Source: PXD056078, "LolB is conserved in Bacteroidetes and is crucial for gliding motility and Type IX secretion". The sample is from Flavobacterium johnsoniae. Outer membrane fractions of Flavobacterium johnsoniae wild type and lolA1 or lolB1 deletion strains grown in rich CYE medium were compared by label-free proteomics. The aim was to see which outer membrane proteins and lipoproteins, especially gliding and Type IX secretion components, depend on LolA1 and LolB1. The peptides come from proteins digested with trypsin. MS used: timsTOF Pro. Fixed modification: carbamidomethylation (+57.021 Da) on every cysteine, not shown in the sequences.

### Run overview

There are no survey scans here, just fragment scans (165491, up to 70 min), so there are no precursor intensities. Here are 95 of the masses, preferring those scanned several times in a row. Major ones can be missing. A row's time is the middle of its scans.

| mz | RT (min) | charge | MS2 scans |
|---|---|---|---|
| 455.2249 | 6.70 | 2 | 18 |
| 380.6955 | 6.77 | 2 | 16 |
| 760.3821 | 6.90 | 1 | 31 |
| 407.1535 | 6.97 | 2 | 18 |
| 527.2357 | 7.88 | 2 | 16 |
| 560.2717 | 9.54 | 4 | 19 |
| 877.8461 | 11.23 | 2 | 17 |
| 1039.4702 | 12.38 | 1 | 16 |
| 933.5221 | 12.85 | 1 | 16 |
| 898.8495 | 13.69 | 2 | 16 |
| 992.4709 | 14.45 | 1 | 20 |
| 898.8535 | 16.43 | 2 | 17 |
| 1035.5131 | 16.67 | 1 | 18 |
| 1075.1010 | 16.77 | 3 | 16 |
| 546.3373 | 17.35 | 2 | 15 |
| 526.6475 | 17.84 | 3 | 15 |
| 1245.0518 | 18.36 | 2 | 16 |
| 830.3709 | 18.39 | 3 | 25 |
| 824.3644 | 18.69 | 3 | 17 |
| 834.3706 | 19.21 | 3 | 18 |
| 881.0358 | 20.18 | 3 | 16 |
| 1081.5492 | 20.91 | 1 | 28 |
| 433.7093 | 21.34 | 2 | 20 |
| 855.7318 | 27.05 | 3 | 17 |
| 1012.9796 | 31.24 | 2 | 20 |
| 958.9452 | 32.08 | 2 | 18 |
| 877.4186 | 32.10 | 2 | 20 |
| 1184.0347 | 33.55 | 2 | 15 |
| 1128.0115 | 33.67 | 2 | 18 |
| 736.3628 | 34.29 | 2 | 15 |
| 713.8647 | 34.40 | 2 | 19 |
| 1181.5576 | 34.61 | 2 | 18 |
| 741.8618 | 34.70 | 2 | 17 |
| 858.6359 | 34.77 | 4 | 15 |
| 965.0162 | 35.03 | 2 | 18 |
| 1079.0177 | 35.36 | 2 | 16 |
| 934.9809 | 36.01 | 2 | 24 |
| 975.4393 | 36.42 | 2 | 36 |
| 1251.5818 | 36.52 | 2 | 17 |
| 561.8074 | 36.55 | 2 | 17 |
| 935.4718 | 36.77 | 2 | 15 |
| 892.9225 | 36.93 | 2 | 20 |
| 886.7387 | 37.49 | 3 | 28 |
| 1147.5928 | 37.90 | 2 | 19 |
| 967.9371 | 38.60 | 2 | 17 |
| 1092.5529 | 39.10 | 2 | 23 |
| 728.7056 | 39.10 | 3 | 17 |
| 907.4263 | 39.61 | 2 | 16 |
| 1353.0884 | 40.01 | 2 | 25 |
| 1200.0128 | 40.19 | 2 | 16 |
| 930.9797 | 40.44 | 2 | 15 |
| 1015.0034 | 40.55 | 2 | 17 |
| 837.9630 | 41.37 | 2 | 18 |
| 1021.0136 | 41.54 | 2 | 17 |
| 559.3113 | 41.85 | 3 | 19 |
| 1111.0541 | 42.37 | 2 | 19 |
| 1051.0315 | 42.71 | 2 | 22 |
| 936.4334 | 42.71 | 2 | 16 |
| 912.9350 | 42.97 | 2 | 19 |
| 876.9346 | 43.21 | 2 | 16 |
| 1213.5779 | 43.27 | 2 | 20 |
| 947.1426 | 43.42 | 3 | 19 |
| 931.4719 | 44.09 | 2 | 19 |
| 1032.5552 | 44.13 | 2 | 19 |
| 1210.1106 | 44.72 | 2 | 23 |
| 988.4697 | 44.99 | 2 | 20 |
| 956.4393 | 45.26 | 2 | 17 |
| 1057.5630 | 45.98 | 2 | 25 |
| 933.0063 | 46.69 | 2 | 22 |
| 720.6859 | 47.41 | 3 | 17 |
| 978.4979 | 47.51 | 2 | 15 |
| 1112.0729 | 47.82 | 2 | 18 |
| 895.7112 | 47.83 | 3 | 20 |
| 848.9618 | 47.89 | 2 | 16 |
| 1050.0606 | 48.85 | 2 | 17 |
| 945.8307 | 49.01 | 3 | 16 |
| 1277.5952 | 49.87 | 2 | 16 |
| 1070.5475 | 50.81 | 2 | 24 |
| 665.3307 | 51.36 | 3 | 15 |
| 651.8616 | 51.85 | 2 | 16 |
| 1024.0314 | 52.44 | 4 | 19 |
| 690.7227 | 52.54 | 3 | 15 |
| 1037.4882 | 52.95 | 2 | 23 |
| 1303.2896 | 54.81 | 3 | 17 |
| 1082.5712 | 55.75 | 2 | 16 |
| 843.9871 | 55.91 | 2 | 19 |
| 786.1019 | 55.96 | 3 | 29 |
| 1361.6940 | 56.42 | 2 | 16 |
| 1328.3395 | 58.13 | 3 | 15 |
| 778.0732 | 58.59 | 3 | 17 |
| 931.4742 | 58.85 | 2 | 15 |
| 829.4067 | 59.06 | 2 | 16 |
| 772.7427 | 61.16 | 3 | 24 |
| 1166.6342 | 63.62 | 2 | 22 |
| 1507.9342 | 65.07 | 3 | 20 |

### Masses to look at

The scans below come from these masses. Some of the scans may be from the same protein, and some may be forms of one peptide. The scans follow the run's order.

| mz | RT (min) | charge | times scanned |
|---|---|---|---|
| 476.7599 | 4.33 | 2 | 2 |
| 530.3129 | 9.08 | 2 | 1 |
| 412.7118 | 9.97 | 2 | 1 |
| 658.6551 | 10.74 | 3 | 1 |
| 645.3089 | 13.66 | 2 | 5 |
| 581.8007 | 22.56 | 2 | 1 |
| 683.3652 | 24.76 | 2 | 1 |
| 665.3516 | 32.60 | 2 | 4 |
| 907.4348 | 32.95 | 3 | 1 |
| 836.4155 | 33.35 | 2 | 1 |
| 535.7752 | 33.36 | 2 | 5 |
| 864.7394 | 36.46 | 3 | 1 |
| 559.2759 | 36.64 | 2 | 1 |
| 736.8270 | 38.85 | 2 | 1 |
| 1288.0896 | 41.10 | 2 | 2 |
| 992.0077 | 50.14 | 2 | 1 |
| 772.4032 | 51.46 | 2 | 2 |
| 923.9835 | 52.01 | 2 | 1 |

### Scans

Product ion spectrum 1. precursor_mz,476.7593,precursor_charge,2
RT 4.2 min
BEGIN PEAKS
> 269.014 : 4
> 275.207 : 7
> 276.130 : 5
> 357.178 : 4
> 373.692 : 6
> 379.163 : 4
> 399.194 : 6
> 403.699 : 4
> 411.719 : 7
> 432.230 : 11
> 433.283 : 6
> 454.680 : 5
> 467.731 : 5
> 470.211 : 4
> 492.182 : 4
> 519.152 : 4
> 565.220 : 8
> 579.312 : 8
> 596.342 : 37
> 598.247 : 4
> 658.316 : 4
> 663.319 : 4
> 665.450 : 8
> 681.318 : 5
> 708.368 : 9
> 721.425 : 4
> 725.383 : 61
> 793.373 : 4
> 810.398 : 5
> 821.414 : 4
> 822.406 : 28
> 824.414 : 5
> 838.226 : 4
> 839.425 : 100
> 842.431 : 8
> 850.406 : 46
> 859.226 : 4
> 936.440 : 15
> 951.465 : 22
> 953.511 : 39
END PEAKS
Interpreted peaks: 275.207 y2, 357.178 b3, 403.699 b7^2+, 433.283 y4, 579.312 y5-NH3, 596.342 y5, 708.368 y6-NH3, 725.383 y6, 821.414 y7-H2O, 822.406 y7-NH3, 839.425 y7
Suggested sequence: INEYTGKK - 99%
From: Peptidase family M28 (SAMN05444388_103440, A0A1M5LFZ9)

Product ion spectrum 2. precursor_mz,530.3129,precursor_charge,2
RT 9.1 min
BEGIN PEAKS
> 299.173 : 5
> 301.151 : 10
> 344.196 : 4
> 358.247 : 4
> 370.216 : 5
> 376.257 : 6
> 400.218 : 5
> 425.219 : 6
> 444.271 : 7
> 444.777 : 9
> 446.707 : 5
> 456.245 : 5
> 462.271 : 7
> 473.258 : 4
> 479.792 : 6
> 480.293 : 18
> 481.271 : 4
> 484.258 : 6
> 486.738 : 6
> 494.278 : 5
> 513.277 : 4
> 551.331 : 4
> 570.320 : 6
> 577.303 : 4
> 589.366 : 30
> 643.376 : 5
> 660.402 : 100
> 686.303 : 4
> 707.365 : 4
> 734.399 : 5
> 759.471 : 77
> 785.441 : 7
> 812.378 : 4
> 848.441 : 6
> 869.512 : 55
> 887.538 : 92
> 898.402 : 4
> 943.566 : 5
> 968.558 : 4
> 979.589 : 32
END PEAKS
Interpreted peaks: 299.173 int(AQV), 301.151 b3, 358.247 y3-H2O, 376.257 y3, 400.218 b4, 444.271 y8^2+, 479.792 y9^2+, 570.320 b6, 589.366 y5, 643.376 y6-NH3, 660.402 y6, 759.471 y7, 869.512 y8-H2O, 887.538 y8
Suggested sequence: TAQVAVNTKK - 99%
From: Peptidase M1 membrane alanine aminopeptidase domain-containing protein (SAMN05444388_102437, A0A1M5J9L9)

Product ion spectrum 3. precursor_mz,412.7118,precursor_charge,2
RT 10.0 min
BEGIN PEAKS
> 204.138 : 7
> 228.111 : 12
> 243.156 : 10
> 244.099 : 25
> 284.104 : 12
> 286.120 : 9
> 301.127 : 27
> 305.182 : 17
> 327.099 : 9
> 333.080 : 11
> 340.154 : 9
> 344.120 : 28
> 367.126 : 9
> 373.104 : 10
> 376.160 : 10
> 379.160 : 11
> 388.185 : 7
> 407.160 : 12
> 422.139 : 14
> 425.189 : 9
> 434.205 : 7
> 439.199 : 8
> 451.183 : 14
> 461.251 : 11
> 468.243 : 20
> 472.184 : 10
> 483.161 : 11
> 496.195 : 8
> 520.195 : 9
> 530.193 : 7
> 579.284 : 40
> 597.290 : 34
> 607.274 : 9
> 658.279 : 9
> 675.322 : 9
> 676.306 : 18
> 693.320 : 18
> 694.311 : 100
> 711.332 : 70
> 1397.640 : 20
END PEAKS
Against scan 1, this peptide measures about 128.10 Da lighter. Shifted by that mass: that scan's y4 to 305.182 (y3 here), y5 to 468.243 (y4 here), y6 to 597.290 (y5 here), y7 to 711.332 (y6 here).
Interpreted peaks: 204.138 y2, 305.182 y3, 340.154 b3-NH3, 407.160 int(NEY), 451.183 int(EYTG), 468.243 y4, 579.284 y5-H2O, 597.290 y5, 693.320 y6-H2O, 694.311 y6-NH3, 711.332 y6
Suggested sequence: INEYTGK - 99%
From: Peptidase family M28 (SAMN05444388_103440, A0A1M5LFZ9)

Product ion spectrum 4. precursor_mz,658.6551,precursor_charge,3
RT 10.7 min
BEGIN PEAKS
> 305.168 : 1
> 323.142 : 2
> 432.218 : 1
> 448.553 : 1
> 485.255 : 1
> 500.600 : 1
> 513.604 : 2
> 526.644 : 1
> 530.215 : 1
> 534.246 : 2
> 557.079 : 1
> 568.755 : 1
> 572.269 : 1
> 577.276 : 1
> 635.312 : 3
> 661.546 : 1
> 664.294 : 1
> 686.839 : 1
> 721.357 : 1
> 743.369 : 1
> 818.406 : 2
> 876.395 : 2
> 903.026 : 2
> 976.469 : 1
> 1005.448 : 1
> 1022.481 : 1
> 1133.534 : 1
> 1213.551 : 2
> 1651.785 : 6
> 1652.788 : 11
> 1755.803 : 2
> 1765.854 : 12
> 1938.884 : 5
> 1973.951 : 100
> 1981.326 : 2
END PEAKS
Interpreted peaks: 323.142 b3, 432.218 y3, 485.255 b9^2+, 534.246 b5, 721.357 b13^2+, 743.369 y6-H2O, 876.395 y7, 1005.448 y8, 1133.534 y9, 1213.551 b11, 1651.785 y14, 1652.788 b15-H2O, 1765.854 y15
Suggested sequence: AHNPNGHLKEDEVTQER - 95%
From: L-glyceraldehyde 3-phosphate reductase (SAMN05444388_102538, A0A1M5JHH8)

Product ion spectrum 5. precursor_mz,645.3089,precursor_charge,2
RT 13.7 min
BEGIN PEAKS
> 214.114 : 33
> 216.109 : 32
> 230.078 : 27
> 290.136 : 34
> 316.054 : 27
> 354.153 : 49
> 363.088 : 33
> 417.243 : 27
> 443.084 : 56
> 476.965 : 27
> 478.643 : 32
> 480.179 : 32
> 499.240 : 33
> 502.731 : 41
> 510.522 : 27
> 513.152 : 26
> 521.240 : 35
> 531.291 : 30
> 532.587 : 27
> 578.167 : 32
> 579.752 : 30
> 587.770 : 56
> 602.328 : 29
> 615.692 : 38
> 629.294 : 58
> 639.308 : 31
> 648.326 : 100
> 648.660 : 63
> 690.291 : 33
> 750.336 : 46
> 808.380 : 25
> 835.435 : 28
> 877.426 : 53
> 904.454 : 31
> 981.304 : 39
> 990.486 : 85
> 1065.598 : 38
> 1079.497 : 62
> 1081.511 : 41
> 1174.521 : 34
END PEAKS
Interpreted peaks: no assignments
Suggested sequence: no reliable match

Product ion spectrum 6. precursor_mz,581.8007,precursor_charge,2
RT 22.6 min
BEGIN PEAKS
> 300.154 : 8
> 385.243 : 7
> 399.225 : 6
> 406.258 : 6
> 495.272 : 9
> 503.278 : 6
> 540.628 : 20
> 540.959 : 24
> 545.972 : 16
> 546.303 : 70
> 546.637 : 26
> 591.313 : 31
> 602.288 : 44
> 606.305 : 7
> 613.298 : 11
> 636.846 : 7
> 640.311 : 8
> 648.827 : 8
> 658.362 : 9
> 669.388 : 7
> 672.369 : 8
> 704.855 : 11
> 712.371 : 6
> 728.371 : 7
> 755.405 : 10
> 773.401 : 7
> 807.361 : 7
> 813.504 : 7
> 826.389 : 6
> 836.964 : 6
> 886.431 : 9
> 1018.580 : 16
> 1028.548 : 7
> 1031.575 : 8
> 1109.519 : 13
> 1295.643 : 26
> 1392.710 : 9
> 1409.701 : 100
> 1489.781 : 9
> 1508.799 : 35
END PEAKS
Interpreted peaks: 602.288 y5, 658.362 b6, 886.431 y8
Suggested sequence: YLNGIPENSR - 90%
From: L-glyceraldehyde 3-phosphate reductase (SAMN05444388_102538, A0A1M5JHH8)

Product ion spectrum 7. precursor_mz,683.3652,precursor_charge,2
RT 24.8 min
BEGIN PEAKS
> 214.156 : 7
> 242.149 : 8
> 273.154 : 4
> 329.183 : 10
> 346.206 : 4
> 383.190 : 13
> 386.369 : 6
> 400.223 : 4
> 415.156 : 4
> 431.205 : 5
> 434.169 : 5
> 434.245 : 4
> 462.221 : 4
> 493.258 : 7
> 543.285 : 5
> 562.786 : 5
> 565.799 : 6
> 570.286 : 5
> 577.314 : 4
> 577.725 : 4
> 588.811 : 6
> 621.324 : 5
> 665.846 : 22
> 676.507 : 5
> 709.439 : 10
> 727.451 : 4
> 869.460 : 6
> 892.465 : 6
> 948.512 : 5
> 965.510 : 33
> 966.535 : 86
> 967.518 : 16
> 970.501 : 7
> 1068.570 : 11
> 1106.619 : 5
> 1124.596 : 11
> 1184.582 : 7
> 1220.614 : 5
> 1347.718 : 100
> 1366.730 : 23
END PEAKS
Interpreted peaks: 214.156 a2, 242.149 b2, 329.183 y3-NH3, 346.206 y3, 383.190 b4-NH3, 400.223 b4, 565.799 b10-H2O^2+, 621.324 int(PCLIH), 709.439 y6, 869.460 y7, 966.535 y8, 1124.596 y10
Suggested sequence: QLGTPCLIHQAK - 90%
From: L-glyceraldehyde 3-phosphate reductase (SAMN05444388_102538, A0A1M5JHH8)

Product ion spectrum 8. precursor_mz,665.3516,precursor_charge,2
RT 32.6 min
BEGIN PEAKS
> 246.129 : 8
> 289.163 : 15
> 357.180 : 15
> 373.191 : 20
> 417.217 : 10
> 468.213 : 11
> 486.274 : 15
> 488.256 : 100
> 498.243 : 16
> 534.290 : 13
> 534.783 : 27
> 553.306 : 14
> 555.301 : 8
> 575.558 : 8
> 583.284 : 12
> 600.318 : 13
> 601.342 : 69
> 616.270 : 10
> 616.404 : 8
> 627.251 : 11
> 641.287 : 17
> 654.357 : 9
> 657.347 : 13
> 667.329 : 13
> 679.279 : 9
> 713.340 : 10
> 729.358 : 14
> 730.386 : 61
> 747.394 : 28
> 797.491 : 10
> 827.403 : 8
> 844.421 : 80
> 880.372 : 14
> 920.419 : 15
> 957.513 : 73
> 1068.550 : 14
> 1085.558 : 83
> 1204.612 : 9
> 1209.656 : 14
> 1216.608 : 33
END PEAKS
Interpreted peaks: 289.163 y2, 357.180 y6-NH3^2+, 373.191 b3, 417.217 y3, 486.274 b4, 488.256 y4, 534.290 y9-H2O^2+, 534.783 y9-NH3^2+, 583.284 b5-NH3, 600.318 b5, 601.342 y5, 729.358 b6, 730.386 y6, 827.403 y7-NH3, 844.421 y7, 957.513 y8, 1068.550 y9-NH3, 1085.558 y9, 1216.608 y10
Suggested sequence: LMQLNEIAQNR - 99%
From: L-glyceraldehyde 3-phosphate reductase (SAMN05444388_102538, A0A1M5JHH8)

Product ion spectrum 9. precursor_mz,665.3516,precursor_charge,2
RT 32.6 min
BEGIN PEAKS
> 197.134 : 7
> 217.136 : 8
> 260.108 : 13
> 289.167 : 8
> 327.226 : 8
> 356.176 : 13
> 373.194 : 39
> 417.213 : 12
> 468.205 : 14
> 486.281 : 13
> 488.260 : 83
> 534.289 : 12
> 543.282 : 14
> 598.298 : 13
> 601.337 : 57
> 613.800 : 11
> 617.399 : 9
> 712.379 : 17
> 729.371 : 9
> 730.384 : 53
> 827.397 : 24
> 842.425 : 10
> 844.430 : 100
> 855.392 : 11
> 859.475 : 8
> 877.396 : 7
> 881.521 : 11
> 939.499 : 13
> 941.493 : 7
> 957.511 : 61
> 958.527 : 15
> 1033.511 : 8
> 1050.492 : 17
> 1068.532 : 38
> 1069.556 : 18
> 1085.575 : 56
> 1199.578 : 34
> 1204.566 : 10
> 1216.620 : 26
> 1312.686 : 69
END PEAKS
Same precursor as scan 8 and at about the same time. Shared peaks include scan 8's y3, y4, y5, y6, y7, y8, y9 and y10.
Interpreted peaks: 217.136 a2, 260.108 int(MQ), 289.167 y2, 373.194 b3, 417.213 y3, 486.281 b4, 488.260 y4, 534.289 y9-H2O^2+, 543.282 y9^2+, 601.337 y5, 712.379 y6-H2O, 729.371 b6, 730.384 y6, 827.397 y7-NH3, 844.430 y7, 939.499 y8-H2O, 957.511 y8, 1068.532 y9-NH3, 1085.575 y9, 1199.578 y10-NH3, 1216.620 y10
Suggested sequence: LMQLNEIAQNR - 99%
From: L-glyceraldehyde 3-phosphate reductase (SAMN05444388_102538, A0A1M5JHH8)

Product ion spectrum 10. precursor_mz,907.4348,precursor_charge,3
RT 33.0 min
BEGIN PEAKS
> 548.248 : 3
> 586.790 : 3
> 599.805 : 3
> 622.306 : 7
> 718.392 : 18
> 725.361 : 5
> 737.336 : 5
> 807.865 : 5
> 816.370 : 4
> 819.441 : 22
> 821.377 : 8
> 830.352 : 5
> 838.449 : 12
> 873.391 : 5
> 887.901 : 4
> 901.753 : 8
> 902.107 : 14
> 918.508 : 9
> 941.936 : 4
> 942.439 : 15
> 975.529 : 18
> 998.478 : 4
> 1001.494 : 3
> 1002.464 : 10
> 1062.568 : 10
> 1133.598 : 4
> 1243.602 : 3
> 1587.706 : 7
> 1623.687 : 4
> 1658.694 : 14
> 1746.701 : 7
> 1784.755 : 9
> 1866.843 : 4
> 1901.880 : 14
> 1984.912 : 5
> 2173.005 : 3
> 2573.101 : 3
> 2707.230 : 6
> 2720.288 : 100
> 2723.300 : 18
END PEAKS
Interpreted peaks: 586.790 b10^2+, 622.306 b11^2+, 718.392 y7, 725.361 b6, 819.441 y8, 838.449 b7, 873.391 b16^2+, 901.753 precursor-NH3^3+, 918.508 y9, 941.936 y19^2+, 942.439 b18-H2O^2+, 975.529 y10, 998.478 y20^2+, 1062.568 y11, 1133.598 y12, 1243.602 b11, 1587.706 b14, 1901.880 b18, 1984.912 b19-H2O, 2173.005 b21, 2720.288 precursor
Suggested sequence: KQQPDQIYNGANDDASGVTAVAQMAK - 90%
From: Peptidase family M28 (SAMN05444388_103440, A0A1M5LFZ9)

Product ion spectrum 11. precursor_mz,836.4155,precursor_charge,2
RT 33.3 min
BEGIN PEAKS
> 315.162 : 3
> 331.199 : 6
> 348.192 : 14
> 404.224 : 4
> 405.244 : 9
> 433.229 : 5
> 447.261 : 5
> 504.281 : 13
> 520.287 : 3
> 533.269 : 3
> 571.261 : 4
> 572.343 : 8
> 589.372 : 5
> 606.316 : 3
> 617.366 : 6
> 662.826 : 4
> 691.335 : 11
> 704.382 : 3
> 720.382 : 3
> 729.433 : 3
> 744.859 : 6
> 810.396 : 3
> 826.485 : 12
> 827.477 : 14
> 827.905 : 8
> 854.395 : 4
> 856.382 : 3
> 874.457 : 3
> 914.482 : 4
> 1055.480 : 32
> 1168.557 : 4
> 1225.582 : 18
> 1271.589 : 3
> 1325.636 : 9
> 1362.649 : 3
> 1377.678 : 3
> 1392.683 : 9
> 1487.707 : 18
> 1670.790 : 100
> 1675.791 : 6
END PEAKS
Interpreted peaks: 348.192 b3, 404.224 y3, 447.261 b4, 504.281 b5, 533.269 y4, 589.372 a6, 617.366 b6, 662.826 y12^2+, 691.335 y6, 827.905 precursor-NH3^2+, 854.395 y7, 1055.480 y9, 1168.557 y10, 1225.582 y11, 1487.707 y13
Suggested sequence: ALYVGISNYSAEQTR - 99%
From: L-glyceraldehyde 3-phosphate reductase (SAMN05444388_102538, A0A1M5JHH8)

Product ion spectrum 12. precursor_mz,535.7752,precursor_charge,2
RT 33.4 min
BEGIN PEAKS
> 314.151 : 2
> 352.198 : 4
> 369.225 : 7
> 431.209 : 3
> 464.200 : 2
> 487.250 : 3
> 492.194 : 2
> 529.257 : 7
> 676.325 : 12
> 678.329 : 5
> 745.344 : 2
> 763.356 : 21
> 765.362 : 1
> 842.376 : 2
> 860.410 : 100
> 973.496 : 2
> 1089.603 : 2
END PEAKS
Interpreted peaks: no assignments
Suggested sequence: unknown

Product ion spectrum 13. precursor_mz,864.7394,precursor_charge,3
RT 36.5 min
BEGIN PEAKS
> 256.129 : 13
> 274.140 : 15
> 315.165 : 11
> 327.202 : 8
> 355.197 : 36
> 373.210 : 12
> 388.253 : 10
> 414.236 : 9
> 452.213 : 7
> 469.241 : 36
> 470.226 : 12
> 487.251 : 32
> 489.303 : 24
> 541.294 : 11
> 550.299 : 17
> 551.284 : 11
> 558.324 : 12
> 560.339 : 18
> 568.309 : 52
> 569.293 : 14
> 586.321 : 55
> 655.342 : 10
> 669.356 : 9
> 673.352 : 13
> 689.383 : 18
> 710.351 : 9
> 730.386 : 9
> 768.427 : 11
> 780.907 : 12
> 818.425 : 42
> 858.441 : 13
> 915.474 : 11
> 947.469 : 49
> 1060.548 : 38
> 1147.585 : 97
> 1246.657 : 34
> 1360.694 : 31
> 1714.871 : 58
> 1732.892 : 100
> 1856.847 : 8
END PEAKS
Interpreted peaks: 710.351 b6
Suggested sequence: QQPDQIYNGANDDASGVTAVAQMAK - 60%; alternatively none of these - 40%
From: Peptidase family M28 (SAMN05444388_103440, A0A1M5LFZ9), if the peptide is right

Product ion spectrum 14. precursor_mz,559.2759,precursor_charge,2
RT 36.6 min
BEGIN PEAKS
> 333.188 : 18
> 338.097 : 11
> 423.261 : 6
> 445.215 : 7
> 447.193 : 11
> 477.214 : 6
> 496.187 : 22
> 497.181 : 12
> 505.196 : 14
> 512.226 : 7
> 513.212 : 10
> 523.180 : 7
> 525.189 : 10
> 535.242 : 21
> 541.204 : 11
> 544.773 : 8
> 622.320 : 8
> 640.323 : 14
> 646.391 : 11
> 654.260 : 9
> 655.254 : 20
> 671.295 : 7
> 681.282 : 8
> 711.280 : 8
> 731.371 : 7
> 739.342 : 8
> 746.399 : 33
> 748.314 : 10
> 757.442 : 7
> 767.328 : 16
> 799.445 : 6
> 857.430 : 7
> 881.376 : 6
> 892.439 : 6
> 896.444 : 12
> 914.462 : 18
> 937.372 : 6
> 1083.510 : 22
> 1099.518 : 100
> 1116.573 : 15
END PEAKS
Interpreted peaks: 333.188 y2, 541.204 b4-NH3, 654.260 b5-H2O, 655.254 b5-NH3, 746.399 y5, 857.430 y6-H2O
Suggested sequence: QNEWNIWK - 90%
From: Peptidase M1 membrane alanine aminopeptidase domain-containing protein (SAMN05444388_102437, A0A1M5J9L9)

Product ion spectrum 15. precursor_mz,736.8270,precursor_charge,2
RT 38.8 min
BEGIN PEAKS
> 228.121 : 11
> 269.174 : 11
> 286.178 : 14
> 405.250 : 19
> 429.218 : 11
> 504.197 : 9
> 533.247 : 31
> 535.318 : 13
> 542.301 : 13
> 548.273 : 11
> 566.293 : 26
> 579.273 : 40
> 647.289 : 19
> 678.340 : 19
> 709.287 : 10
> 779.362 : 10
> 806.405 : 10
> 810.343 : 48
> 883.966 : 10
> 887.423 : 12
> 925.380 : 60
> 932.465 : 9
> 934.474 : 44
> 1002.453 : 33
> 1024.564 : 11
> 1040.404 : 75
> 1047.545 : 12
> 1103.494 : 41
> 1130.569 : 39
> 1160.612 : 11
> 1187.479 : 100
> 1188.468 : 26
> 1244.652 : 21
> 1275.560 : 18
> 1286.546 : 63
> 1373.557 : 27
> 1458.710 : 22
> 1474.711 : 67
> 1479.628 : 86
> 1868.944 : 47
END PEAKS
Interpreted peaks: 286.178 b3, 533.247 y4, 548.273 b5, 647.289 y5, 810.343 y6, 925.380 y7, 1040.404 y8, 1187.479 y9, 1286.546 y10, 1373.557 y11
Suggested sequence: VSVFDDYNGWDR - 99%
From: Peptidase M1 membrane alanine aminopeptidase domain-containing protein (SAMN05444388_102437, A0A1M5J9L9)

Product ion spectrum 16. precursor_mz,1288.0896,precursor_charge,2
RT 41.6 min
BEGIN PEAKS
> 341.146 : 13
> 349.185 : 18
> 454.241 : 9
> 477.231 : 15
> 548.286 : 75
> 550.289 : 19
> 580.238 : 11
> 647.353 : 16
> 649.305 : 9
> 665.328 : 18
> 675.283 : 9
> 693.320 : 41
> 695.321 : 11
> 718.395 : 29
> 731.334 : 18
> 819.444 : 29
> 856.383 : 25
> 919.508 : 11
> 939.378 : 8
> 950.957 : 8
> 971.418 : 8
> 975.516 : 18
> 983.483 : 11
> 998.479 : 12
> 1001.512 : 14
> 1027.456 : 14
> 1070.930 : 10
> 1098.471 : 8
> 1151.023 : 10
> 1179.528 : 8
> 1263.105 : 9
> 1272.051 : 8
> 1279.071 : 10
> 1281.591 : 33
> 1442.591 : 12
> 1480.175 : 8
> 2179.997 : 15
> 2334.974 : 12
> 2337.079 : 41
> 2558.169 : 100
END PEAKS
Against scan 10, this peptide measures about 145.12 Da lighter. The peaks in common include scan 10's y7, y8, y10 and y20^2+. Moved by the same mass: scan 10's b6 to 580.238 (b5 here), b7 to 693.320 (b6 here), b11 to 1098.471 (b10 here), b14 to 1442.591 (b13 here).
Interpreted peaks: 341.146 int(QPD), 349.185 y3, 548.286 y5, 580.238 b5, 647.353 y6, 665.328 a6, 693.320 b6, 718.395 y7, 731.334 int(PDQIYN), 819.444 y8, 856.383 b7, 975.516 y10, 998.479 y20^2+, 1027.456 b9, 1098.471 b10, 1279.071 precursor-H2O^2+, 1442.591 b13
Suggested sequence: [Gln->pyro-Glu]-QQPDQIYNGANDDASGVTAVAQMAK - 99%
From: Peptidase family M28 (SAMN05444388_103440, A0A1M5LFZ9)

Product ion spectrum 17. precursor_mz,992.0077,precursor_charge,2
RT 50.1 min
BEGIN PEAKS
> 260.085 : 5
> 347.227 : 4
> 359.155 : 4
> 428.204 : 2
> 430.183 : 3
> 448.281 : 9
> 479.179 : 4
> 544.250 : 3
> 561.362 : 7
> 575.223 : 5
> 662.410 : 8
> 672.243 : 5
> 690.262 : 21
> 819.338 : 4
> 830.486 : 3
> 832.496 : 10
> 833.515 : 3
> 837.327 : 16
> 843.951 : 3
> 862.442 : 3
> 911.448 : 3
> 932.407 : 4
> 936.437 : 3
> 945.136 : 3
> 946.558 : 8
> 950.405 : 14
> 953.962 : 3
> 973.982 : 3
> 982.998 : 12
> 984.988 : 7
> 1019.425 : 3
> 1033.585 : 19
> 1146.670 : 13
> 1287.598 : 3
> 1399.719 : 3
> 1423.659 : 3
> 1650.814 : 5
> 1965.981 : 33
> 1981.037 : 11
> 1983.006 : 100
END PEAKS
Interpreted peaks: 260.085 b3, 347.227 y3, 359.155 b4, 448.281 y4, 479.179 int(SEDF), 561.362 y5, 575.223 b6, 662.410 y6, 672.243 b7-H2O, 690.262 b7, 837.327 b8, 911.448 y17-NH3^2+, 932.407 b9-H2O, 946.558 y9, 950.405 b9, 982.998 precursor-H2O^2+, 1019.425 b10-H2O, 1033.585 y10, 1146.670 y11
Suggested sequence: SGDVSEDFLSNGLTLTSLK - 99%
From: Peptidase M1 membrane alanine aminopeptidase domain-containing protein (SAMN05444388_102437, A0A1M5J9L9)

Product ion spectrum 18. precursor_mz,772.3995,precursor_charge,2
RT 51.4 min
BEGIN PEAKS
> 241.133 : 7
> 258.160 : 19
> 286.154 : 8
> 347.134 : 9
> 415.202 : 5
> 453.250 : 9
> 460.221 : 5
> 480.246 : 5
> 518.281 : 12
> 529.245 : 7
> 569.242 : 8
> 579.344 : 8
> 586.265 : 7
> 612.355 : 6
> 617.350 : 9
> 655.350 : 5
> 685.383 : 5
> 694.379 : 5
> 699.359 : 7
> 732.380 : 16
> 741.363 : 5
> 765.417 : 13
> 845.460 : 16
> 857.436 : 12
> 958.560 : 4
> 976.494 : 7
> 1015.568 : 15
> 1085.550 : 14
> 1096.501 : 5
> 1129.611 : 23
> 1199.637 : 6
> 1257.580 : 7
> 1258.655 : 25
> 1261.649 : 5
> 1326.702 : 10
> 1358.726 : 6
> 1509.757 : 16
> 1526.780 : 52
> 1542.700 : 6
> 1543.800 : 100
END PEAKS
Interpreted peaks: 258.160 a2, 286.154 b2, 415.202 b3, 518.281 y4, 529.245 b4, 569.242 b5-NH3, 586.265 b5, 617.350 y5, 699.359 b6, 732.380 y6, 845.460 y7, 958.560 y8, 1015.568 y9, 1129.611 y10, 1258.655 y11, 1543.800 precursor
Suggested sequence: WVENGLLDVLEEK - 99%
From: L-glyceraldehyde 3-phosphate reductase (SAMN05444388_102538, A0A1M5JHH8)
Likely also present: SMQIDLYDFATLK, 2+, precursor 772.88. Ions: 460.221 b4, 694.379 y6, 857.436 y7, 1085.550 y9, 1326.702 y11

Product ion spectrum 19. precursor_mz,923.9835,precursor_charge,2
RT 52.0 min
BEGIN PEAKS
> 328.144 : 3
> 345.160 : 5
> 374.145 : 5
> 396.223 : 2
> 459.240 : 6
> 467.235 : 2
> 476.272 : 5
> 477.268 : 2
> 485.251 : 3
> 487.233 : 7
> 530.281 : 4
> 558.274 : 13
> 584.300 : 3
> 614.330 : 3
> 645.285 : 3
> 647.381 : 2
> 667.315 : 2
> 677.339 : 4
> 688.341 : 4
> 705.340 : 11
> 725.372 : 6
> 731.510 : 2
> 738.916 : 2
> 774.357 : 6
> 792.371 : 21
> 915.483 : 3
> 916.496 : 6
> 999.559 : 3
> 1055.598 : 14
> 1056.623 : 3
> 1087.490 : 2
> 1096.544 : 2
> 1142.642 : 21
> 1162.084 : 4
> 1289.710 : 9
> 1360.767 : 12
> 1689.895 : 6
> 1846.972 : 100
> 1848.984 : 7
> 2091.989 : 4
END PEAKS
Interpreted peaks: 345.160 int(CIA), 374.145 b4, 459.240 y4-NH3, 476.272 y4, 487.233 b5, 558.274 b6, 705.340 b7, 774.357 b8-H2O, 792.371 b8, 915.483 precursor-NH3^2+, 1142.642 y11, 1289.710 y12, 1846.972 precursor
Suggested sequence: GVGCIAFSPLAQGLLTDK - 90%
From: L-glyceraldehyde 3-phosphate reductase (SAMN05444388_102538, A0A1M5JHH8)

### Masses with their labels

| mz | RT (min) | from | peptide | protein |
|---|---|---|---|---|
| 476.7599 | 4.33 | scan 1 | INEYTGKK | Peptidase family M28 (A0A1M5LFZ9) |
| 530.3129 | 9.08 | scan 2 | TAQVAVNTKK | Peptidase M1 membrane alanine aminopeptidase domain-containing protein (A0A1M5J9L9) |
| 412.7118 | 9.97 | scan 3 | INEYTGK | Peptidase family M28 (A0A1M5LFZ9) |
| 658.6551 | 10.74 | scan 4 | AHNPNGHLKEDEVTQER | L-glyceraldehyde 3-phosphate reductase (A0A1M5JHH8) |
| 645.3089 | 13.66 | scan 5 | no label | - |
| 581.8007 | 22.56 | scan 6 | YLNGIPENSR | L-glyceraldehyde 3-phosphate reductase (A0A1M5JHH8) |
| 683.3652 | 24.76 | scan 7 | QLGTPCLIHQAK | L-glyceraldehyde 3-phosphate reductase (A0A1M5JHH8) |
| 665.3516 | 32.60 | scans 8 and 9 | LMQLNEIAQNR | L-glyceraldehyde 3-phosphate reductase (A0A1M5JHH8) |
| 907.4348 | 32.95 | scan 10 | KQQPDQIYNGANDDASGVTAVAQMAK | Peptidase family M28 (A0A1M5LFZ9) |
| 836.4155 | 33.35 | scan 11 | ALYVGISNYSAEQTR | L-glyceraldehyde 3-phosphate reductase (A0A1M5JHH8) |
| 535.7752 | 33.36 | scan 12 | no label | - |
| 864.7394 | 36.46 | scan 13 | QQPDQIYNGANDDASGVTAVAQMAK (uncertain) | Peptidase family M28 (A0A1M5LFZ9), if the peptide is right |
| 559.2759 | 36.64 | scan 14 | QNEWNIWK | Peptidase M1 membrane alanine aminopeptidase domain-containing protein (A0A1M5J9L9) |
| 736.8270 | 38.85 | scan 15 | VSVFDDYNGWDR | Peptidase M1 membrane alanine aminopeptidase domain-containing protein (A0A1M5J9L9) |
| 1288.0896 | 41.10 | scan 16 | [Gln->pyro-Glu]-QQPDQIYNGANDDASGVTAVAQMAK | Peptidase family M28 (A0A1M5LFZ9) |
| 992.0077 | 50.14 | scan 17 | SGDVSEDFLSNGLTLTSLK | Peptidase M1 membrane alanine aminopeptidase domain-containing protein (A0A1M5J9L9) |
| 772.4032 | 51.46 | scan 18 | WVENGLLDVLEEK | L-glyceraldehyde 3-phosphate reductase (A0A1M5JHH8) |
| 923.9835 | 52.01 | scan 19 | GVGCIAFSPLAQGLLTDK | L-glyceraldehyde 3-phosphate reductase (A0A1M5JHH8) |

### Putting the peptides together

- Scans 1, 3, 10 and 16: 4 peptides of Peptidase family M28 (SAMN05444388_103440, A0A1M5LFZ9). These scans cover residues 134-159 and 233-240 of its 325 residues. Scan 13 may belong here too.
- Scans 2, 14, 15 and 17: 4 peptides of Peptidase M1 membrane alanine aminopeptidase domain-containing protein (SAMN05444388_102437, A0A1M5J9L9). These scans cover residues 105-123, 188-199, 274-281 and 589-598 of its 623 residues.
- Scans 4, 6, 7, 8, 9, 11, 18 and 19: 7 peptides of L-glyceraldehyde 3-phosphate reductase (SAMN05444388_102538, A0A1M5JHH8). These scans cover residues 151-165, 173-184, 191-248 and 252-262 of its 318 residues.